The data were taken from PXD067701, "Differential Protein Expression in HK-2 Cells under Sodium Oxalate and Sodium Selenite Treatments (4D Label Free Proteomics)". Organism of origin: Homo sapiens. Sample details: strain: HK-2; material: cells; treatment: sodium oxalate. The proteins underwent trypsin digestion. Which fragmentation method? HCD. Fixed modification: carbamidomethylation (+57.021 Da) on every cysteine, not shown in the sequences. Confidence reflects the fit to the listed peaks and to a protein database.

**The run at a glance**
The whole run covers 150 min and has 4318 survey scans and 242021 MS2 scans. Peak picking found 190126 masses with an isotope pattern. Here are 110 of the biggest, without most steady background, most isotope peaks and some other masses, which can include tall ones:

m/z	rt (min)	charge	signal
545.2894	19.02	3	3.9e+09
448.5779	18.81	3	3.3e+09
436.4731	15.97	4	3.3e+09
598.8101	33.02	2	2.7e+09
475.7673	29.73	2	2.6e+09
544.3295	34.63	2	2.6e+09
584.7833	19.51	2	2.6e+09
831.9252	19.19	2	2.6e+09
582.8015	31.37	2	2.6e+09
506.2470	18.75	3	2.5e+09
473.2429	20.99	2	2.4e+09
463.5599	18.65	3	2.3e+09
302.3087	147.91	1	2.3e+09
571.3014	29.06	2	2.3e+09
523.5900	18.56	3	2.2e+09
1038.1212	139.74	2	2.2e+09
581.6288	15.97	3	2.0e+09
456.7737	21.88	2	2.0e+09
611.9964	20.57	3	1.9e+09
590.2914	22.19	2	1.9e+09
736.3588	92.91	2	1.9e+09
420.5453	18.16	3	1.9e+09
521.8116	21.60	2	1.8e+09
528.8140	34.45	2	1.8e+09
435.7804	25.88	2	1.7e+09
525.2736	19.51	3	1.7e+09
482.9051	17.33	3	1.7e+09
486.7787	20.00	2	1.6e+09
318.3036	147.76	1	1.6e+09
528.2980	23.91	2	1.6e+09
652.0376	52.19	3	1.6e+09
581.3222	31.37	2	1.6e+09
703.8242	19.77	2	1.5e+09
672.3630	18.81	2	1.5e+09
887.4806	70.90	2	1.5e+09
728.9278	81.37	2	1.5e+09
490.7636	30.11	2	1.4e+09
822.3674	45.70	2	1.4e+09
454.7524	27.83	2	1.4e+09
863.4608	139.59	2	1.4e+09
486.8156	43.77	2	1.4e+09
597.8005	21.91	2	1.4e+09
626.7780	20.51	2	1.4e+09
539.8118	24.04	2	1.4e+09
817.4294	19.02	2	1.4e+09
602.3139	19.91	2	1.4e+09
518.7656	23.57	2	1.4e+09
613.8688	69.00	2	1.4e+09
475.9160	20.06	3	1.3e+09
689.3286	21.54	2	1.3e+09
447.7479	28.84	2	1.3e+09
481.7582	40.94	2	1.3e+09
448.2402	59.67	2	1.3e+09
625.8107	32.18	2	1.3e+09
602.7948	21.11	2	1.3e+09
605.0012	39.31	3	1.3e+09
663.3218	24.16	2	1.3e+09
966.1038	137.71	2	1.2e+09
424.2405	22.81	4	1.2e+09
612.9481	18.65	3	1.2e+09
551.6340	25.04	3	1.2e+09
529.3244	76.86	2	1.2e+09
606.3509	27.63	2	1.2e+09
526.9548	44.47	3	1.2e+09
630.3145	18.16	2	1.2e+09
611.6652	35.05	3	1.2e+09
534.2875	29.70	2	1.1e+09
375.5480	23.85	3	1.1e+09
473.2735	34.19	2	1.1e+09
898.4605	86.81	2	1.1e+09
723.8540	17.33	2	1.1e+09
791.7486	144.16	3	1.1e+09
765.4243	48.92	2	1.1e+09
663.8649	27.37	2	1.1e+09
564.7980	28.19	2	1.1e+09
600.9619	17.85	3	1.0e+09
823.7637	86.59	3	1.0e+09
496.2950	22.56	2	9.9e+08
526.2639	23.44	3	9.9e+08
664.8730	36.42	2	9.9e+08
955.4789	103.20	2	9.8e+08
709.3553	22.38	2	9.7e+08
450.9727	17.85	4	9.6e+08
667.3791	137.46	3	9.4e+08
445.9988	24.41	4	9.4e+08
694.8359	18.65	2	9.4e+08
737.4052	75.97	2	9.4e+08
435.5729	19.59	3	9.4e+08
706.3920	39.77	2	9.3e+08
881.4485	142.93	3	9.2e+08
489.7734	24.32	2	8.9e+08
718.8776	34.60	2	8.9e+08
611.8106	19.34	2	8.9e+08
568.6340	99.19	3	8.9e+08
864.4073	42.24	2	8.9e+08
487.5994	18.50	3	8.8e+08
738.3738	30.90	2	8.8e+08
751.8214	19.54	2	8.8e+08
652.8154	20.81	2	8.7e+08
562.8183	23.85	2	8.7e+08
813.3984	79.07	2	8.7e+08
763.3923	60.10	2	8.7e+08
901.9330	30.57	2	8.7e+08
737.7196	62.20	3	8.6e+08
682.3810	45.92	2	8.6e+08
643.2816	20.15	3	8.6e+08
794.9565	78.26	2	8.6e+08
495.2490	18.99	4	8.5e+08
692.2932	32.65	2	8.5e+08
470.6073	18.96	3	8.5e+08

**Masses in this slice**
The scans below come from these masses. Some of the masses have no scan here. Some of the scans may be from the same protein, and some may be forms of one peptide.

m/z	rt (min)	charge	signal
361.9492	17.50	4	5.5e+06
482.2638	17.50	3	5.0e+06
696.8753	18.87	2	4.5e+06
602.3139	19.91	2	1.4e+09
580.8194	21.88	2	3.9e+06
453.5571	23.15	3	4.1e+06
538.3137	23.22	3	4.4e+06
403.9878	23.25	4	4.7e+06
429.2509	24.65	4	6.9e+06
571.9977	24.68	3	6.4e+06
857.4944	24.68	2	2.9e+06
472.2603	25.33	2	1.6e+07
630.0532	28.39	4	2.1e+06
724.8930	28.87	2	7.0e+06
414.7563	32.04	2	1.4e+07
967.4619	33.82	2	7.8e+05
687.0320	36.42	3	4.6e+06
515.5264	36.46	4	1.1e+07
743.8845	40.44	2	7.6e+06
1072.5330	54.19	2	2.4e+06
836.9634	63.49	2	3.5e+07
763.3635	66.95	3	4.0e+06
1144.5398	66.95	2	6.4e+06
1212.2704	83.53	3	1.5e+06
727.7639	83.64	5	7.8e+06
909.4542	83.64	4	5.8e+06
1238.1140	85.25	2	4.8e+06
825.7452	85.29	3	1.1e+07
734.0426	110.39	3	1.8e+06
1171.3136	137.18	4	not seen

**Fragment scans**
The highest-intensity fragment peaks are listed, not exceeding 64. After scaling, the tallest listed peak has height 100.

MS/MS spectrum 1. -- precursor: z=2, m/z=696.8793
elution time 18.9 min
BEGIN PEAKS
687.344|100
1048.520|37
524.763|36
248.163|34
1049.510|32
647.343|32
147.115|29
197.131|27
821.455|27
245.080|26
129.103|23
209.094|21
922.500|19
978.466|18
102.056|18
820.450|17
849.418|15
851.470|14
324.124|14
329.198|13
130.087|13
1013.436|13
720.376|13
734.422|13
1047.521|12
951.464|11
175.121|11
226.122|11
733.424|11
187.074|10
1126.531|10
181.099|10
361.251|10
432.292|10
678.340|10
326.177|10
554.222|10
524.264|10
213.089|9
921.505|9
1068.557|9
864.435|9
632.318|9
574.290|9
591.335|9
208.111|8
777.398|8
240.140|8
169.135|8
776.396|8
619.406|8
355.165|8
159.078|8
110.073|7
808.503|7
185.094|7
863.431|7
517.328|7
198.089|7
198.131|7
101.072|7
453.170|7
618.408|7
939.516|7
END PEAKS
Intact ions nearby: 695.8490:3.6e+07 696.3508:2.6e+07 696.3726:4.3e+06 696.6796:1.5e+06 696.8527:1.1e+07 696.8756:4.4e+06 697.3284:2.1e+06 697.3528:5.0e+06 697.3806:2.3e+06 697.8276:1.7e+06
Rank 1: VPQEMGPHTVAVK, 0.99
Ions assigned: y1 (147.12); y9 (939.52); y10 (1068.56); y12^2 (647.34); b2 (197.13); b11^2 (574.29); y1-18 (129.10); y1-17 (130.09); y7-17 (734.42); y9-18 (921.51); y9-17 (922.50); a2 (169.14); Imm-Q (101.07); Imm-E (102.06); Imm-H (110.07)

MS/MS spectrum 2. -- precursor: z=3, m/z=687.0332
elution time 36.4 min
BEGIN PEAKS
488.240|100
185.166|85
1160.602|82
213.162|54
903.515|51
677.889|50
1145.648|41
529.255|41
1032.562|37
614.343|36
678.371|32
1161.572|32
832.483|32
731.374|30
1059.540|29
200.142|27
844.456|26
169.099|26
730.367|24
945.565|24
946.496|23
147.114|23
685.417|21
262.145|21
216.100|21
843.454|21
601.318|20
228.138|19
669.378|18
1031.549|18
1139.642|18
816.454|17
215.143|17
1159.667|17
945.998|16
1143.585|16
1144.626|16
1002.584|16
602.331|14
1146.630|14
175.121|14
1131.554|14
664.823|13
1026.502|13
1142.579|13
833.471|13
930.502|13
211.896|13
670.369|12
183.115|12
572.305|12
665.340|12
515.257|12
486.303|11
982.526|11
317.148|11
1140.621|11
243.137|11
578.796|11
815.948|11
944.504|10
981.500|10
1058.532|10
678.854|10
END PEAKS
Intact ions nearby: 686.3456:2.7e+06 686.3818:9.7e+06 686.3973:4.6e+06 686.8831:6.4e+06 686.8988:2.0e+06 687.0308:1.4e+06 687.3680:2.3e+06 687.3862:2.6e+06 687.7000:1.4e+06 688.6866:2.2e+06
Rank 1: PAMEGPHTVHVAFAGAPITR, 0.99
Ions assigned: y1 (175.12); y4 (486.30); y7 (685.42); y8 (832.48); y9 (903.52); y10 (1002.58); y11 (1139.64); y16^2 (815.95); y18^2 (946.00); y19^2 (981.50); b2 (169.10); b10^2 (529.26); b11^2 (578.80); y16^2 13C (816.45); y18^2 13C (946.50)

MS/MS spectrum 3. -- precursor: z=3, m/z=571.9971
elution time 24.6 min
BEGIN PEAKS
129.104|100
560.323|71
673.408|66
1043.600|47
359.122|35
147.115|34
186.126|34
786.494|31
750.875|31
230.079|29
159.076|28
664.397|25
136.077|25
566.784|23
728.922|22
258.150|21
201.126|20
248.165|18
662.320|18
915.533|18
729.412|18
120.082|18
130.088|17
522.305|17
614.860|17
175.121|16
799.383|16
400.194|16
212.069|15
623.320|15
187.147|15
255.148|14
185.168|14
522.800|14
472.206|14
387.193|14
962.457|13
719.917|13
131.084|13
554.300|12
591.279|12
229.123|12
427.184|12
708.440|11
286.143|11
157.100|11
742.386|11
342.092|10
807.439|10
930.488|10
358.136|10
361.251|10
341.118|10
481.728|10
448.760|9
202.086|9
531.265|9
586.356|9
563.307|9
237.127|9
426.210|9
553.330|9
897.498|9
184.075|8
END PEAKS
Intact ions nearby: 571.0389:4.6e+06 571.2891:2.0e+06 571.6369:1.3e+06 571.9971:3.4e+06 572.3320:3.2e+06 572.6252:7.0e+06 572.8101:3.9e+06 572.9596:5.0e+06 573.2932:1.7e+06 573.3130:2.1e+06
Rank 1: TGVEVGKPTHFTVLTK, 0.99
Ions assigned: y1 (147.12); y2 (248.17); y3 (361.25); y6 (708.44); y9 (1043.60); y9^2 (522.31); y10^2 (586.36); y11^2 (614.86); y12^2 (664.40); y13^2 (728.92); b2 (159.08); b3 (258.15); b4 (387.19); y1-18 (129.10); y1-17 (130.09); y13-18^2 (719.92); a2 (131.08); int. GVE (286.14); Imm-F (120.08)

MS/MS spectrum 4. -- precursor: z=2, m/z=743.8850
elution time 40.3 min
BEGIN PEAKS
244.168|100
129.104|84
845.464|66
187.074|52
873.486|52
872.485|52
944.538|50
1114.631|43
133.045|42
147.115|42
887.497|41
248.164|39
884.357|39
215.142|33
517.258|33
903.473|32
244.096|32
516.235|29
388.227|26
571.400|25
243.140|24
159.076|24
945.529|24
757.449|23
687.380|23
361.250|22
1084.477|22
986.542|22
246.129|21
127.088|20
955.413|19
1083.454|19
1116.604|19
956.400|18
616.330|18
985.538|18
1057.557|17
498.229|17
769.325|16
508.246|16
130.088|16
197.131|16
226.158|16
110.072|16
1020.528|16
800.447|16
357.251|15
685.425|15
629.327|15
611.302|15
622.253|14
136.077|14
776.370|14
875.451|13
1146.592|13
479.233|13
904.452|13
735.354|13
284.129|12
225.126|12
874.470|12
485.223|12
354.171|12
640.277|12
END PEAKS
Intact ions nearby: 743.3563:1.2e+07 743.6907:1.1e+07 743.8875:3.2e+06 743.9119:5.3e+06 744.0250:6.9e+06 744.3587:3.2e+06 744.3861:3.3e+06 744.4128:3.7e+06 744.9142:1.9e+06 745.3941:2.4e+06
Rank 1: DAGEGGLSLAVEGPSK, 0.95
Ions assigned: y1 (147.12); y4 (388.23); y5 (517.26); y6 (616.33); y7 (687.38); y8 (800.45); y9 (887.50); y12 (1114.63); b2 (187.07); b3 (244.10); y1-18 (129.10); y1-17 (130.09); a2 (159.08); prec-17^2 (735.35); int. EGP (284.13)

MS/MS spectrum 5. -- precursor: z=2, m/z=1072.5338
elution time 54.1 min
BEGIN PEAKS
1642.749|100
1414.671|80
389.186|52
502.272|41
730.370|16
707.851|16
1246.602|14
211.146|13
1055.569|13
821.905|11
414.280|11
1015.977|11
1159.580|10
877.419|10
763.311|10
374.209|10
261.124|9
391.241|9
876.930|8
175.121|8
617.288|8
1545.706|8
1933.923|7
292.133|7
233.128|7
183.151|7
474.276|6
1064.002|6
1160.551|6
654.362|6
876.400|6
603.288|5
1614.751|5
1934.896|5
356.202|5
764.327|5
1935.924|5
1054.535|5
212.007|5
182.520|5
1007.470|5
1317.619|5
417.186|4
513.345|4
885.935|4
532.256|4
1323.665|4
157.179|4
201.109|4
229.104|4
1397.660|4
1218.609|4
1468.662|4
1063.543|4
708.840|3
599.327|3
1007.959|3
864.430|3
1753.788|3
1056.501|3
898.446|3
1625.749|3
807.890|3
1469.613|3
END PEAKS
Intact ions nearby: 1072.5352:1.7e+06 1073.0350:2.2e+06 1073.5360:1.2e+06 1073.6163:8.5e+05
Rank 1: IPYQPMPASSPVICAGGQDR, 0.99
Ions assigned: y1 (175.12); y5 (532.26); y6 (603.29); y7 (763.31); y8 (876.40); y11 (1159.58); y12 (1246.60); y13 (1317.62); y14 (1414.67); y14^2 (707.85); y15 (1545.71); y16 (1642.75); y16^2 (821.91); y17^2 (885.94); y18 (1933.92); y19^2 (1015.98); b2 (211.15); b3 (374.21); b4 (502.27); b5 (599.33); b6 (730.37); b8 (898.45); y10-18 (1054.54); y14-17 (1397.66); y16-17 (1625.75); y17-17 (1753.79); y17-18^2 (876.93); y17-17^2 (877.42); y19-17^2 (1007.47); b3-18 (356.20); a2 (183.15); a4 (474.28); prec-17^2 (1064.00); int. PY-28 (233.13); int. PY (261.12); int. YQ (292.13); int. PYQ (389.19)

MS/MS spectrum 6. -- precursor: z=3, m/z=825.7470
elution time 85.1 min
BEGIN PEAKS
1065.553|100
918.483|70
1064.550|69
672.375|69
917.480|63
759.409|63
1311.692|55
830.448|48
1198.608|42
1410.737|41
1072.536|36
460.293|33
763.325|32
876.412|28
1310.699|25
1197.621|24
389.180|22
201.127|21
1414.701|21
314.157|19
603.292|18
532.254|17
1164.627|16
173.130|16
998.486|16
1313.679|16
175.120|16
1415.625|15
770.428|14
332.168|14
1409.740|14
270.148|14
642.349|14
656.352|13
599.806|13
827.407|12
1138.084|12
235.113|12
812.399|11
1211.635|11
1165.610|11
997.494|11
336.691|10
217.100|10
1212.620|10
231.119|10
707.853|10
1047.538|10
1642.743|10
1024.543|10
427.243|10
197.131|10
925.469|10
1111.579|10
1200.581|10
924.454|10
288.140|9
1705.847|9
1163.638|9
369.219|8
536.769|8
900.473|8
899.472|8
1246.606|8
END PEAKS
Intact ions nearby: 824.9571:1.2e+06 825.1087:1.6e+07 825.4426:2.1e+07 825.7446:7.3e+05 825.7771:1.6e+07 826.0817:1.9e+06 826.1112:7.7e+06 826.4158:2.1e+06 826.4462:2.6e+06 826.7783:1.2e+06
Against scan 5, this peptide measures about 331.17 Da heavier. Recurring here: scan 5's y1, y5, y6, y7, y8, y12, y14 and y14^2.
Rank 1: VMTIPYQPMPASSPVICAGGQDR, 0.99
Ions assigned: y1 (175.12); y5 (532.25); y6 (603.29); y7 (763.33); y8 (876.41); y10 (1072.54); y10^2 (536.77); y12 (1246.61); y14 (1414.70); y14^2 (707.85); b2 (231.12); b3 (332.17); b3-18 (314.16); b4-18 (427.24)
Another precursor seems to contribute: VTSVVFHPSQDLVFSASPDATIR, charge 3, m/z 825.11; its peaks: b2 (201.13); y4 (460.29); y6 (672.38); y7 (759.41); b7 (770.43); y8 (830.45); y9 (917.48); y10 (1064.55); b12 (1310.70)

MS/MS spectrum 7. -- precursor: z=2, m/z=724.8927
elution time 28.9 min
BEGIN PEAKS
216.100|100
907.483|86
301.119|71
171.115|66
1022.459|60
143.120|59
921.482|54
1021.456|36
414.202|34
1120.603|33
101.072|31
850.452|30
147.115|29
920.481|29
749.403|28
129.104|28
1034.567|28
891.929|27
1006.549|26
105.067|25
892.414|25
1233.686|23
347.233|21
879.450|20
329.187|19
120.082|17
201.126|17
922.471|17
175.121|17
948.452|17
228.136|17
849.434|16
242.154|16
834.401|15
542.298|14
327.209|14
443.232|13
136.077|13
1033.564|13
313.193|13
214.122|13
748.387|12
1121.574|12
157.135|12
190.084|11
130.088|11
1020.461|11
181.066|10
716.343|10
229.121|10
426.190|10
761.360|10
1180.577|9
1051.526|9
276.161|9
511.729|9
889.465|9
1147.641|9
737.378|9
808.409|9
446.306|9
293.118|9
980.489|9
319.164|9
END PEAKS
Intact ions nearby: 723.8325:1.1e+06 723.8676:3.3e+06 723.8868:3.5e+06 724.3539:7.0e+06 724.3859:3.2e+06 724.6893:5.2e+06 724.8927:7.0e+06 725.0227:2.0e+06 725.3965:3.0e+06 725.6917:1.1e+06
Rank 1: SQLNVGTSTDVSLK, 0.99
Ions assigned: y1 (147.12); y3 (347.23); y4 (446.31); y7 (749.40); y8 (850.45); y9 (907.48); y10 (1006.55); y11 (1120.60); y12 (1233.69); b2 (216.10); b3 (329.19); b4 (443.23); b5 (542.30); y1-18 (129.10); y1-17 (130.09); y9-18 (889.47); int. LNV (327.21); Imm-Q (101.07)

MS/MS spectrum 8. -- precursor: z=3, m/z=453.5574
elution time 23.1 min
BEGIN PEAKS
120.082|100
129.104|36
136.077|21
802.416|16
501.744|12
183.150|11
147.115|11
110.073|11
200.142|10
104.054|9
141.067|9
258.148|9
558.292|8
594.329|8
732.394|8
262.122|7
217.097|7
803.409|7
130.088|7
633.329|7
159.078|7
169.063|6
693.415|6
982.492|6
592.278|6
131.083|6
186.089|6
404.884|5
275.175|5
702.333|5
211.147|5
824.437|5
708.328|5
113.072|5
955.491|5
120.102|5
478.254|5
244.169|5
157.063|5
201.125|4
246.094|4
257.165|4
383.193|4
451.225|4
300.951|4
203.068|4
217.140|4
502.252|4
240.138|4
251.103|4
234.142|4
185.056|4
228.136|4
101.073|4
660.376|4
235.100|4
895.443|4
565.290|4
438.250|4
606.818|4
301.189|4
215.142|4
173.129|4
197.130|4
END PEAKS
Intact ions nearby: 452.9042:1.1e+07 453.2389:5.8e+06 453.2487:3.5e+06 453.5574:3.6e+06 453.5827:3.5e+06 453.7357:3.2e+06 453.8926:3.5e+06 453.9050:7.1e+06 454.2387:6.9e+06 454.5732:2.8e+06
Rank 1: GTNMMMVGVHGPK, 0.99
Ions assigned: y1 (147.12); y2 (244.17); y3 (301.19); y4 (438.25); y6 (594.33); y7 (693.42); y8 (824.44); y9 (955.49); y9^2 (478.25); b2 (159.08); y1-18 (129.10); y1-17 (130.09); y11-17^2 (592.28); b2-18 (141.07); a2 (131.08); Imm-M (104.05); Imm-H (110.07)

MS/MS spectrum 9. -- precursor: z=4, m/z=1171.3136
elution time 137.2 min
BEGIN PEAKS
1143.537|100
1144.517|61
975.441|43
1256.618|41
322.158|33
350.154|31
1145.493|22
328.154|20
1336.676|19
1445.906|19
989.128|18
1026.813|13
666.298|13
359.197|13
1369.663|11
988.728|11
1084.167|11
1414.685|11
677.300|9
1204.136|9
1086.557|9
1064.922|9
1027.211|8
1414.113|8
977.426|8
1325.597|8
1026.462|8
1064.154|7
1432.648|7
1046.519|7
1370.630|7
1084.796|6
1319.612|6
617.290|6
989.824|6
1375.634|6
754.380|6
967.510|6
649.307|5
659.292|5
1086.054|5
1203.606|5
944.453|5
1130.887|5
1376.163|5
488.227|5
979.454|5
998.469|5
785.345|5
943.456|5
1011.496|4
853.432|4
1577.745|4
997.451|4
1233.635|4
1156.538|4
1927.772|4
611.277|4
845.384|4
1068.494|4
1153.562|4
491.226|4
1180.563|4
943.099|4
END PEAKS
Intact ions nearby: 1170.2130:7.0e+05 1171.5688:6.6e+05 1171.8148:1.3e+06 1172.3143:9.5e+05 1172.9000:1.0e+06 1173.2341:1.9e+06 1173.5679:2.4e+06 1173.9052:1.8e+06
Rank 1: YWPTEPGEYAVHVICDDEDIRDSPFIAHILPAPPDCFPDK, 0.90
Ions assigned: y3 (359.20); y5 (666.30); y8 (975.44); y8^2 (488.23); y10 (1143.54); y11 (1256.62); y12 (1369.66); y18^2 (1011.50); y21^2 (1203.61); b2 (350.15); b5 (677.30); b30^3 (1180.56); b5-18 (659.29); b24-18^2 (1414.11); a2 (322.16); a5 (649.31); int. PTE (328.15); int. PTEPGE (611.28)

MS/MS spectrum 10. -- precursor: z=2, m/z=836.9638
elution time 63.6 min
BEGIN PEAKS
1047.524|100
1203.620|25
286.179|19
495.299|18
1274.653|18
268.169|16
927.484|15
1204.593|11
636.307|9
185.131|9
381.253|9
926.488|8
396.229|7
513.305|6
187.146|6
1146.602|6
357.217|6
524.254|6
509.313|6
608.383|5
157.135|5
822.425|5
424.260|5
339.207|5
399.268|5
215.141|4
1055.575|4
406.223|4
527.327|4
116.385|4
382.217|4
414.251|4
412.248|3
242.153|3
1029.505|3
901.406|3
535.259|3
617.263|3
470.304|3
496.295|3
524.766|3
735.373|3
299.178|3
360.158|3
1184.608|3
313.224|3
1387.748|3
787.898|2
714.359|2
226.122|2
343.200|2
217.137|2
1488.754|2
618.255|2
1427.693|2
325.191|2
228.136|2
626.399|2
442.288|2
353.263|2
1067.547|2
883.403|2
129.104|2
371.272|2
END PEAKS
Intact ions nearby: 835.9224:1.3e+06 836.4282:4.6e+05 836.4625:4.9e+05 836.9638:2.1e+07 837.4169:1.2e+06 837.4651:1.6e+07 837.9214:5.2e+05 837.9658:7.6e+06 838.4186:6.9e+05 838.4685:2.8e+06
Rank 1: AITIAGVPQSVTECVK, 0.99
Ions assigned: y3 (406.22); y4 (535.26); y5 (636.31); y6 (735.37); y7 (822.43); y9 (1047.52); y9^2 (524.25); y10 (1146.60); y11 (1203.62); y12 (1274.65); y13 (1387.75); y14 (1488.75); b2 (185.13); b3 (286.18); b4 (399.27); b5 (470.30); b6 (527.33); b7 (626.40); y1-18 (129.10); y9-18 (1029.51); b3-18 (268.17); b4-18 (381.25); b6-18 (509.31); b7-18 (608.38); a2 (157.14); a4 (371.27); int. IT-28 (187.15); int. IT (215.14); int. PQ (226.12); int. AGV (228.14); int. IAG (242.15); int. VPQ (325.19); int. TIAG (343.20)

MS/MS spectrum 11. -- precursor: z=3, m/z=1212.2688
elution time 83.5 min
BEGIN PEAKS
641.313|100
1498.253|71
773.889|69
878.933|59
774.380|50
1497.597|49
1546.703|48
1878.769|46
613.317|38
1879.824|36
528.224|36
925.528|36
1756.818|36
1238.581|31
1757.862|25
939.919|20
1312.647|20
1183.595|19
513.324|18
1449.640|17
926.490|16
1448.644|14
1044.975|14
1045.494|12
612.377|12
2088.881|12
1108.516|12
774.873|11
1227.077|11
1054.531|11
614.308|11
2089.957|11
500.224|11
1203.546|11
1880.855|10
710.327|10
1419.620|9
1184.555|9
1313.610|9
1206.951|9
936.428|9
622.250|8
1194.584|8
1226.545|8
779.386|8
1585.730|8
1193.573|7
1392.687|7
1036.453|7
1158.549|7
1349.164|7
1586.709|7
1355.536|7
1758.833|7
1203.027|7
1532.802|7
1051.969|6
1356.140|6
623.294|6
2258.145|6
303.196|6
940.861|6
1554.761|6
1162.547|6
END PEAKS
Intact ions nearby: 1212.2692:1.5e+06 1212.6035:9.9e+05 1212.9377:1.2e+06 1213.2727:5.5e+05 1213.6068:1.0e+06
Rank 1: FGGEHIPNSPFHVLACDPLPHEEEPSEVPQLR, 0.90
Ions assigned: y4 (513.32); y5 (612.38); y8 (925.53); y10 (1183.60); y11 (1312.65); y13^2 (773.89); y15^2 (878.93); y19^2 (1108.52); b5 (528.22); b6 (641.31); b14 (1532.80); b17^2 (939.92); b6-18 (623.29); a6 (613.32); int. PHEEE (622.25)

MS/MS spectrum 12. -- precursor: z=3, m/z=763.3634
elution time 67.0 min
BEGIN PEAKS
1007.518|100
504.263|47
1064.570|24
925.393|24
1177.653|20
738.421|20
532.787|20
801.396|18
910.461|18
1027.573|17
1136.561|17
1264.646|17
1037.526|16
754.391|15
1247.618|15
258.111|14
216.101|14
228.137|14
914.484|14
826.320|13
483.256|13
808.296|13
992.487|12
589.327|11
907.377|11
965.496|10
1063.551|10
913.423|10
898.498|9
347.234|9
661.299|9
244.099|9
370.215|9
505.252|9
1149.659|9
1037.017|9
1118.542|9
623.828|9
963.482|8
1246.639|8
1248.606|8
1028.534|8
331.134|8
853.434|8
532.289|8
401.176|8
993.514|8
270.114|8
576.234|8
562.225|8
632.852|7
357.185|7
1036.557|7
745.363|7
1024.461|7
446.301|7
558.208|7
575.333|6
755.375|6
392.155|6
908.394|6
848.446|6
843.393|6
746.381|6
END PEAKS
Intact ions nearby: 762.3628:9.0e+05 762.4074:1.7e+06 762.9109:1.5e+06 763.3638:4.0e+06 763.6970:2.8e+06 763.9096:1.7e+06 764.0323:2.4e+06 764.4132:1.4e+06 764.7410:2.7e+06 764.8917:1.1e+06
Rank 1: DGSCGVSYVVQEPGDYEVSIK, 0.90
Ions assigned: y3 (347.23); y4 (446.30); y6 (738.42); y7 (853.43); y8 (910.46); y9 (1007.52); y9^2 (504.26); y10 (1136.56); y11 (1264.65); b8 (826.32); b9 (925.39); b10 (1024.46); y10-18 (1118.54); y11-17 (1247.62); b6-18 (558.21); b8-18 (808.30); b9-18 (907.38); int. PGD (270.11); int. PGDYE (562.23)

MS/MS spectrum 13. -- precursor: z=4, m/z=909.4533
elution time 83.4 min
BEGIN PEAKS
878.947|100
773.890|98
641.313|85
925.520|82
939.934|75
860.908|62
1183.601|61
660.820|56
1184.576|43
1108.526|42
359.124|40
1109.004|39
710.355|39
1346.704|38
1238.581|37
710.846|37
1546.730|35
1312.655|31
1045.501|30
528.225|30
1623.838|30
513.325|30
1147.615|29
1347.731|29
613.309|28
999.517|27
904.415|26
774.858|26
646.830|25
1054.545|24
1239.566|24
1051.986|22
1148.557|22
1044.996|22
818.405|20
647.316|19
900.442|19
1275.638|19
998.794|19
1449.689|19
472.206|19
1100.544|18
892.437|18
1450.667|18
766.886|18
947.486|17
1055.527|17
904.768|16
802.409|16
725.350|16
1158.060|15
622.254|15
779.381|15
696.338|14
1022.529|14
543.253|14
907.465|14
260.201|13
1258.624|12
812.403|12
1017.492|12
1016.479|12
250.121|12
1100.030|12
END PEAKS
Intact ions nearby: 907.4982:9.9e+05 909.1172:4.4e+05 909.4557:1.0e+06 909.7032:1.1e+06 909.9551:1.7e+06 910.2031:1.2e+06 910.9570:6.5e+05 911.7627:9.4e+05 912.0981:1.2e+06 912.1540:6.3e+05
The same neutral mass as scan 11, at another charge and at about the same time. Recurring here: scan 11's b6, b17^2, y8, y10, y11, y13^2, y15^2 and y19^2.
Rank 1: FGGEHIPNSPFHVLACDPLPHEEEPSEVPQLR, 0.90
Ions assigned: y8 (925.52); y9 (1054.55); y10 (1183.60); y11 (1312.66); y12 (1449.69); y12^2 (725.35); y13 (1546.73); y13^2 (773.89); y15^2 (878.95); y17^2 (1016.48); y18^2 (1051.99); y19^2 (1108.53); y20^2 (1158.06); b5 (528.23); b6 (641.31); b12^2 (660.82); b13^2 (710.36); b14^2 (766.89); b15^2 (802.41); b17^2 (939.93); b19^2 (1045.00); y19-17^2 (1100.03); a6 (613.31); int. PNSPF (543.25); b19^2 13C (1045.50)

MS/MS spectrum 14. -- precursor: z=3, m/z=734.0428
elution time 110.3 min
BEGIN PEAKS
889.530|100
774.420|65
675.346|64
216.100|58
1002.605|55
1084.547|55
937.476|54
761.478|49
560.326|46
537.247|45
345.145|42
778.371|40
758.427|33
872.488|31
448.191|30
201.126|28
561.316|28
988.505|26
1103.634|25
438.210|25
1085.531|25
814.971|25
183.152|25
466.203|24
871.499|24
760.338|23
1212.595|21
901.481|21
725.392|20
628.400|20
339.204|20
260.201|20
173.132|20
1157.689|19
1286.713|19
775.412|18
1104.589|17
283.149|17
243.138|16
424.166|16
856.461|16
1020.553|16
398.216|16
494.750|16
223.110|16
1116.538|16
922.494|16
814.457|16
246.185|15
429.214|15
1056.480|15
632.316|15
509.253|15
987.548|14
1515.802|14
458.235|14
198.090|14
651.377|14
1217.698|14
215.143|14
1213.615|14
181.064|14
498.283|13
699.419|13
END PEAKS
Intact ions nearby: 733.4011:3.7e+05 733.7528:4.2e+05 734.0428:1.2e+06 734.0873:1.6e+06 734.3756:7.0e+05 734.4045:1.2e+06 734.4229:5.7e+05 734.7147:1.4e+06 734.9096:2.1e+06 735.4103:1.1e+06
Rank 1: DGNHIPGSPLQFYVDAINSR, 0.90
Ions assigned: y5 (560.33); y6 (675.35); y7 (774.42); y8 (937.48); y9 (1084.55); y10 (1212.60); b4 (424.17); b5 (537.25); b9^2 (438.21); b10 (988.51); b10^2 (494.75); b11 (1116.54); b12^2 (632.32); b8-18 (760.34); a5 (509.25); int. PLQ (339.20)

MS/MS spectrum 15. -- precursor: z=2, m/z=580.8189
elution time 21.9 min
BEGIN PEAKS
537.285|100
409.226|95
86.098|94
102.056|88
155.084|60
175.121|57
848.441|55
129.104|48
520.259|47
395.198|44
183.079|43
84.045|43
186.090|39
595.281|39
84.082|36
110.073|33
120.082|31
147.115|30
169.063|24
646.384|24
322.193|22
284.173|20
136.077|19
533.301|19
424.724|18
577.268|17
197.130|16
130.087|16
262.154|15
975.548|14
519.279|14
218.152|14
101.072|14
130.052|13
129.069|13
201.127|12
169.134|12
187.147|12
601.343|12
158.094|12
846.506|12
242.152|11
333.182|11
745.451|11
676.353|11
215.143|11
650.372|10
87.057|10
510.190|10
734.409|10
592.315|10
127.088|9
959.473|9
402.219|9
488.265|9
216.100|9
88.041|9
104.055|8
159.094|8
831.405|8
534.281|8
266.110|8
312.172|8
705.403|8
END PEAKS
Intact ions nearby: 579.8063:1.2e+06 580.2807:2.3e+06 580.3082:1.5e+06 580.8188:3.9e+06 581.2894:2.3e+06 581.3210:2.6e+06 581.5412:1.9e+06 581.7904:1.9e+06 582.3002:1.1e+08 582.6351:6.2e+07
Rank 1: GQETVITVDAK, 0.99
Ions assigned: y1 (147.12); y2 (218.15); y3 (333.18); y5 (533.30); y6 (646.38); y7 (745.45); y8 (846.51); y9 (975.55); b2 (186.09); y1-18 (129.10); y1-17 (130.09); y2-17 (201.13); b2-17 (169.06); a2 (158.09); Imm-E-18 (84.05); Imm-K-17 (84.08); Imm-L/I (86.10); Imm-D (88.04); Imm-Q (101.07); Imm-E (102.06)

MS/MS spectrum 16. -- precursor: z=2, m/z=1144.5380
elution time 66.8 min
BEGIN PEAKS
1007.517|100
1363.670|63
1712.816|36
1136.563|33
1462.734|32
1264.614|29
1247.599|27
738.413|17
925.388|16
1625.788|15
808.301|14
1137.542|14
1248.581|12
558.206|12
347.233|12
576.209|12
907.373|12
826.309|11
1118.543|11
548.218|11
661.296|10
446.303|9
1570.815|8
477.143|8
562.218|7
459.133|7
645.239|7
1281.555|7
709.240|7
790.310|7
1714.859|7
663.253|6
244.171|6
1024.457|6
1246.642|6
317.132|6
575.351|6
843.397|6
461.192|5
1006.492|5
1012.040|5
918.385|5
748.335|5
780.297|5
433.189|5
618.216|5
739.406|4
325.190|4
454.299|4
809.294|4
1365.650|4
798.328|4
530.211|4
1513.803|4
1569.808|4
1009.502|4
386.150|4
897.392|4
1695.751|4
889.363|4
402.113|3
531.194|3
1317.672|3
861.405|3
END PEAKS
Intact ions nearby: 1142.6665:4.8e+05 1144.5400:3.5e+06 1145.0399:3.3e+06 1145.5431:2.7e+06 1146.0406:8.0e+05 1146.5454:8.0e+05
The same neutral mass as scan 12, at another charge and at about the same time. Shared peaks include scan 12's b8, b9, b10, y3, y4, y6, y9 and y10.
Rank 1: DGSCGVSYVVQEPGDYEVSIK, 0.99
Ions assigned: y3 (347.23); y4 (446.30); y5 (575.35); y6 (738.41); y9 (1007.52); y10 (1136.56); y11 (1264.61); y12 (1363.67); y13 (1462.73); y14 (1625.79); y15 (1712.82); b5 (477.14); b6 (576.21); b7 (663.25); b8 (826.31); b9 (925.39); b10 (1024.46); b12 (1281.56); y10-18 (1118.54); y11-17 (1247.60); y18-17^2 (1006.49); b4-18 (402.11); b5-18 (459.13); b6-18 (558.21); b7-18 (645.24); b8-18 (808.30); b9-18 (907.37); a6 (548.22); a9 (897.39); int. CGV (317.13); int. PGDYE (562.22)

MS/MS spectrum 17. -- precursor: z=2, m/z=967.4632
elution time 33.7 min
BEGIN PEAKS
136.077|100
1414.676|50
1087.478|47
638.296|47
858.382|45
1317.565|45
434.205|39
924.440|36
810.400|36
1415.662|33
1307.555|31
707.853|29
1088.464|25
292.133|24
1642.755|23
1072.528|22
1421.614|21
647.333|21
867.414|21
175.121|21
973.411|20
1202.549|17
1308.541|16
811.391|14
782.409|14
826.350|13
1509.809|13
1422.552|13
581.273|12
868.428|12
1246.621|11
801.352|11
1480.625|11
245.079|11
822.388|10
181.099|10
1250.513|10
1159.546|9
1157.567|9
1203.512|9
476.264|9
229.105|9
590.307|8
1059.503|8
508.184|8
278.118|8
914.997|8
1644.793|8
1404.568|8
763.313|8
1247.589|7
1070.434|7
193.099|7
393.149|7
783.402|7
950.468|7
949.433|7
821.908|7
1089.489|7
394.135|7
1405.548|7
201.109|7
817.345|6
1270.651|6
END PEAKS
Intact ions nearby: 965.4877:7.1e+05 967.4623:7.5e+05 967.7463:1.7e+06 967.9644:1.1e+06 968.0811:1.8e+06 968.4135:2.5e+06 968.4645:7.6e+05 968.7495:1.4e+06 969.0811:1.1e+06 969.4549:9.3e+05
Against scan 5, the neutral mass is about 210.14 Da lighter. Recurring here: that scan's y1, y7, y14, y14^2 and y16. Shifted by that mass: that scan's b4 to 292.13 (b2 here).
Rank 1: YQPMPASSPVICAGGQDR, 0.65; else anything else, 0.35
Ions assigned: y1 (175.12); y7 (763.31); y10 (1072.53); y11 (1159.55); y14 (1414.68); y14^2 (707.85); y16 (1642.76); b2 (292.13); y8-18 (858.38); Imm-Y (136.08)

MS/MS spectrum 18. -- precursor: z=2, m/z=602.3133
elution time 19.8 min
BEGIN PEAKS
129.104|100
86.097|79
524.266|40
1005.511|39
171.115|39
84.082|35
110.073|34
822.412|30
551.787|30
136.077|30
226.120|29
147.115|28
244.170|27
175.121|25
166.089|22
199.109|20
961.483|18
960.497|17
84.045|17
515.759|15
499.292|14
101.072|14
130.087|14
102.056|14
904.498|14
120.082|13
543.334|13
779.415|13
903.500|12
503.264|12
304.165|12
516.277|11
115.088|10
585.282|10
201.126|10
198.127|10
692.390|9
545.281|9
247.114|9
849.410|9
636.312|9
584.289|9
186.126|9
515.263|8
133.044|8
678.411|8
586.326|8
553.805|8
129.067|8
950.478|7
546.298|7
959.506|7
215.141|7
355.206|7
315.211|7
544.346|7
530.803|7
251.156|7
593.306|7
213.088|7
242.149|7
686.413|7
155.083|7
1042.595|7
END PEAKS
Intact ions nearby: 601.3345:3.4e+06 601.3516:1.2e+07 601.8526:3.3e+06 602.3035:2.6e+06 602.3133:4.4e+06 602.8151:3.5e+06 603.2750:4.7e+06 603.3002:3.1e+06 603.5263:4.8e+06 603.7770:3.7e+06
Compared with scan 10, this peptide measures about 469.30 Da lighter. Recurring here: that scan's y5, y7 and y9^2.
Rank 1: GVPQSVTECVK, 0.99
Ions assigned: y1 (147.12); y5 (636.31); y7 (822.41); y8 (950.48); y9^2 (524.27); y1-17 (130.09); y9-18^2 (515.26); y9-17^2 (515.76); a2 (129.10); prec-18^2 (593.31); Imm-E-18 (84.05); Imm-K-17 (84.08); Imm-Q (101.07); Imm-E (102.06); Imm-C(cam) (133.04)

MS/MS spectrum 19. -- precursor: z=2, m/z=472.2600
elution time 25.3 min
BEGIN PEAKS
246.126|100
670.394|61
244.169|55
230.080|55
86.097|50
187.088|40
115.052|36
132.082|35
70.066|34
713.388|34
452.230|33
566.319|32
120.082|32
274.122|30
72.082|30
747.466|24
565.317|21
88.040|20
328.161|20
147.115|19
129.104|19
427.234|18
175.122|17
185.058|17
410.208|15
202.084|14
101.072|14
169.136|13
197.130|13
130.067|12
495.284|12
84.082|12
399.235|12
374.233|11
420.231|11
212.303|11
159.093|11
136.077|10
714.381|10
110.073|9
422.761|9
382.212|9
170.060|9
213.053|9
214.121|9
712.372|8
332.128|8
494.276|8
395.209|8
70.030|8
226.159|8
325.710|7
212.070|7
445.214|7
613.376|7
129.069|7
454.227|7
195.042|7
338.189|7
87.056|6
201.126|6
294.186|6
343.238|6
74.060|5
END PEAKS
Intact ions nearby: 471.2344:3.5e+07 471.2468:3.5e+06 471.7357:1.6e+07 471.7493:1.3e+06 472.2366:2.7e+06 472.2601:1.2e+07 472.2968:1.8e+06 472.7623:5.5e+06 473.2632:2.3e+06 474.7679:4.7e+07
Rank 1: SWGGVNVPK, 0.99
Ions assigned: y1 (147.12); y2 (244.17); y3 (343.24); y6 (613.38); y7 (670.39); b2 (274.12); y1-18 (129.10); y2-18 (226.16); y8-17^2 (420.23); a2 (246.13); int. GGV (214.12); Imm-P (70.07); Imm-V (72.08); Imm-K-17 (84.08); Imm-N (87.06); Imm-W (159.09)

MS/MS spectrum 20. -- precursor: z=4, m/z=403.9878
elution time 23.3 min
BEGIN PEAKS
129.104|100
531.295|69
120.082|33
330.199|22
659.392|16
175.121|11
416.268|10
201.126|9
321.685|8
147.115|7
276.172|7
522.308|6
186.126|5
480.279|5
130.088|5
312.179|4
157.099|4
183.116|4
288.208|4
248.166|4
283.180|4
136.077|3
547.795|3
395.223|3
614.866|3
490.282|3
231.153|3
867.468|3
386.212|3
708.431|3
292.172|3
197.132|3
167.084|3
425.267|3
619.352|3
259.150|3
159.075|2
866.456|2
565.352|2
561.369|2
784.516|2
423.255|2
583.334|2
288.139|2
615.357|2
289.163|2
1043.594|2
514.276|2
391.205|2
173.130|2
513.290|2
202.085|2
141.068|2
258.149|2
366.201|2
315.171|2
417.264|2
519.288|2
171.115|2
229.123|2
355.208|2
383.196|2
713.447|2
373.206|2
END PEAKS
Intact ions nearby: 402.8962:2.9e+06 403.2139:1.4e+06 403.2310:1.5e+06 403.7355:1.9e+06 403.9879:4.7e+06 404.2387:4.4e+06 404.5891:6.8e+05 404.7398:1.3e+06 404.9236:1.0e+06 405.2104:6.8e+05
Against scan 3, the neutral mass is about 101.05 Da lighter. The peaks in common include scan 3's y1, y2, y6, y9, y9^2 and y11^2. Shifted by that mass: that scan's b3 to 157.10 (b2 here).
Rank 1: GVEVGKPTHFTVLTK, 0.95
Ions assigned: y1 (147.12); y2 (248.17); y5 (561.37); y6 (708.43); y7^2 (423.26); y9 (1043.59); y9^2 (522.31); y11^2 (614.87); b2 (157.10); y1-17 (130.09); a2 (129.10); a3 (258.15); int. GKP (283.18); Imm-F (120.08)

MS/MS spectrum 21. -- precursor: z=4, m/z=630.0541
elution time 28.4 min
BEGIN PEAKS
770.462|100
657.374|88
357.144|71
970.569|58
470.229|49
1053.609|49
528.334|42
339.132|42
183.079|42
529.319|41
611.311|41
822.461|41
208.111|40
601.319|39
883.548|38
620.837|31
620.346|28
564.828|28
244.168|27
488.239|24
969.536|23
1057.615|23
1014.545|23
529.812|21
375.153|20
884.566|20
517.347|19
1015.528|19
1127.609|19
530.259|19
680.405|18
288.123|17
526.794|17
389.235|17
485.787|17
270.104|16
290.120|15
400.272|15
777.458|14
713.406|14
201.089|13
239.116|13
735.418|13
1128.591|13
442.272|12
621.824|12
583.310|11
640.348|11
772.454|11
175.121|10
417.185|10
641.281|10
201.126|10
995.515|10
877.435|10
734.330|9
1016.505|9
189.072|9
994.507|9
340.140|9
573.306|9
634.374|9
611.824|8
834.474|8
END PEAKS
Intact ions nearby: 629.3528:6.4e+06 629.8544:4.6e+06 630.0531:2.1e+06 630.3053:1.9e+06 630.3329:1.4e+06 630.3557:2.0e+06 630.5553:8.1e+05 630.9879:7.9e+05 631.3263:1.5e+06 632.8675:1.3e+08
Rank 1: DN(deam)GDGTHTVHYTPATDGPYTVAVK, 0.50; else anything else, 0.50
Ions assigned: y5 (517.35); y6 (680.41); y7 (777.46); y7^2 (389.24); y8 (834.47); b21^3 (734.33); y12-17^2 (601.32)

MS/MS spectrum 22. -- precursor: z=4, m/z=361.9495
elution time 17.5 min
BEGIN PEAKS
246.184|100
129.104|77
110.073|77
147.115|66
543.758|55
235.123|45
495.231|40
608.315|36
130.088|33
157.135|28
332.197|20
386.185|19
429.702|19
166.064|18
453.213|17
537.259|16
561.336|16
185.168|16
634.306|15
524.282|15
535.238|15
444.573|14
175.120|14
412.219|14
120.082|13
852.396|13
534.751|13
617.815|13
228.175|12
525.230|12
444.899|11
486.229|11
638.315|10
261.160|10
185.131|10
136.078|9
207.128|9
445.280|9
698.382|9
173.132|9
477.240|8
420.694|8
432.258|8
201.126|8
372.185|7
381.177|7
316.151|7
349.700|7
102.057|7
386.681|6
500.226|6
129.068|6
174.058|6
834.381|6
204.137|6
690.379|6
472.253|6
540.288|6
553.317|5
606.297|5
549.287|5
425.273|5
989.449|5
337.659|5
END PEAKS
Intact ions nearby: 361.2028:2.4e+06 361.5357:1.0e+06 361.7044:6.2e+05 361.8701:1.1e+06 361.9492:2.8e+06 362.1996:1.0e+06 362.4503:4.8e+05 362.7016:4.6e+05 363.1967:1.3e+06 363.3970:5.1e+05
Rank 1: IPHENGVHSIDVK, 0.99
Ions assigned: y1 (147.12); y2 (246.18); y5 (561.34); y6 (698.38); y6^2 (349.70); y10^2 (549.29); y11^2 (617.82); y11^3 (412.22); b4 (477.24); b9^2 (486.23); y1-18 (129.10); y1-17 (130.09); y10-18^2 (540.29); b6-17^2 (316.15); int. HSID (453.21); Imm-E (102.06); Imm-H (110.07)

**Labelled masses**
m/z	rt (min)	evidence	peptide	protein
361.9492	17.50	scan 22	IPHENGVHSIDVK	FLNC
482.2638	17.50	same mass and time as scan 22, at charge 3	IPHENGVHSIDVK	FLNC
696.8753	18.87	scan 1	VPQEMGPHTVAVK	FLNC
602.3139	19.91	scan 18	GVPQSVTECVK	PCBP1
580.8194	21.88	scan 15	GQETVITVDAK	FLNC
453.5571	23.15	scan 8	GTNMMMVGVHGPK	FLNC
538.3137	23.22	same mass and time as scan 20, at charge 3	GVEVGKPTHFTVLTK	FLNC
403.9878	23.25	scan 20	GVEVGKPTHFTVLTK	FLNC
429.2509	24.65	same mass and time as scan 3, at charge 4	TGVEVGKPTHFTVLTK	FLNC
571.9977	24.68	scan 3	TGVEVGKPTHFTVLTK	FLNC
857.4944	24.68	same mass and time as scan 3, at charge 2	TGVEVGKPTHFTVLTK	FLNC
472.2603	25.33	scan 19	SWGGVNVPK	FLNC
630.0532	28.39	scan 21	DN(deam)GDGTHTVHYTPATDGPYTVAVK (only a guess)	FLNC, if the peptide is right
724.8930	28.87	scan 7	SQLNVGTSTDVSLK	FLNC
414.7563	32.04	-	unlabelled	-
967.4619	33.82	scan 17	YQPMPASSPVICAGGQDR (uncertain)	PCBP1, if the peptide is right
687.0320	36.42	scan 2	PAMEGPHTVHVAFAGAPITR	FLNC
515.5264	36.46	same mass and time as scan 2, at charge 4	PAMEGPHTVHVAFAGAPITR	FLNC
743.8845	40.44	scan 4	DAGEGGLSLAVEGPSK	FLNC
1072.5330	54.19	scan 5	IPYQPMPASSPVICAGGQDR	PCBP1
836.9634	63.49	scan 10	AITIAGVPQSVTECVK	PCBP1
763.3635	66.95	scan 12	DGSCGVSYVVQEPGDYEVSIK	FLNC
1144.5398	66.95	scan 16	DGSCGVSYVVQEPGDYEVSIK	FLNC
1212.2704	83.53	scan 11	FGGEHIPNSPFHVLACDPLPHEEEPSEVPQLR	FLNC
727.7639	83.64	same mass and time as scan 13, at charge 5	FGGEHIPNSPFHVLACDPLPHEEEPSEVPQLR	FLNC
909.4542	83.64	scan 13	FGGEHIPNSPFHVLACDPLPHEEEPSEVPQLR	FLNC
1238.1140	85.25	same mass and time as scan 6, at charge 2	VMTIPYQPMPASSPVICAGGQDR	PCBP1
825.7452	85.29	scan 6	VMTIPYQPMPASSPVICAGGQDR	PCBP1
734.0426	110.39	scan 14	DGNHIPGSPLQFYVDAINSR	FLNC
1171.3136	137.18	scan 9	YWPTEPGEYAVHVICDDEDIRDSPFIAHILPAPPDCFPDK	FLNC

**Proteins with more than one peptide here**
- Scans 1, 2, 3, 4, 7, 8, 9, 11, 12, 13, 14, 15, 16, 19, 20 and 22: 14 peptides of Filamin-C (FLNC, Q14315). These scans cover residues 442-461, 630-669, 743-751, 880-895, 1661-1671, 1720-1751, 1841-1860, 1886-1901, 1955-1968, 2279-2291, 2366-2386, 2469-2481 and 2664-2676 of its 2725 residues. Scan 21 may belong here too.
- Scans 5, 6, 10 and 18: 4 peptides of Poly(rC)-binding protein 1 (PCBP1, Q15365). These scans cover residues 145-160 and 178-200 of its 356 residues. Scan 17 may belong here too.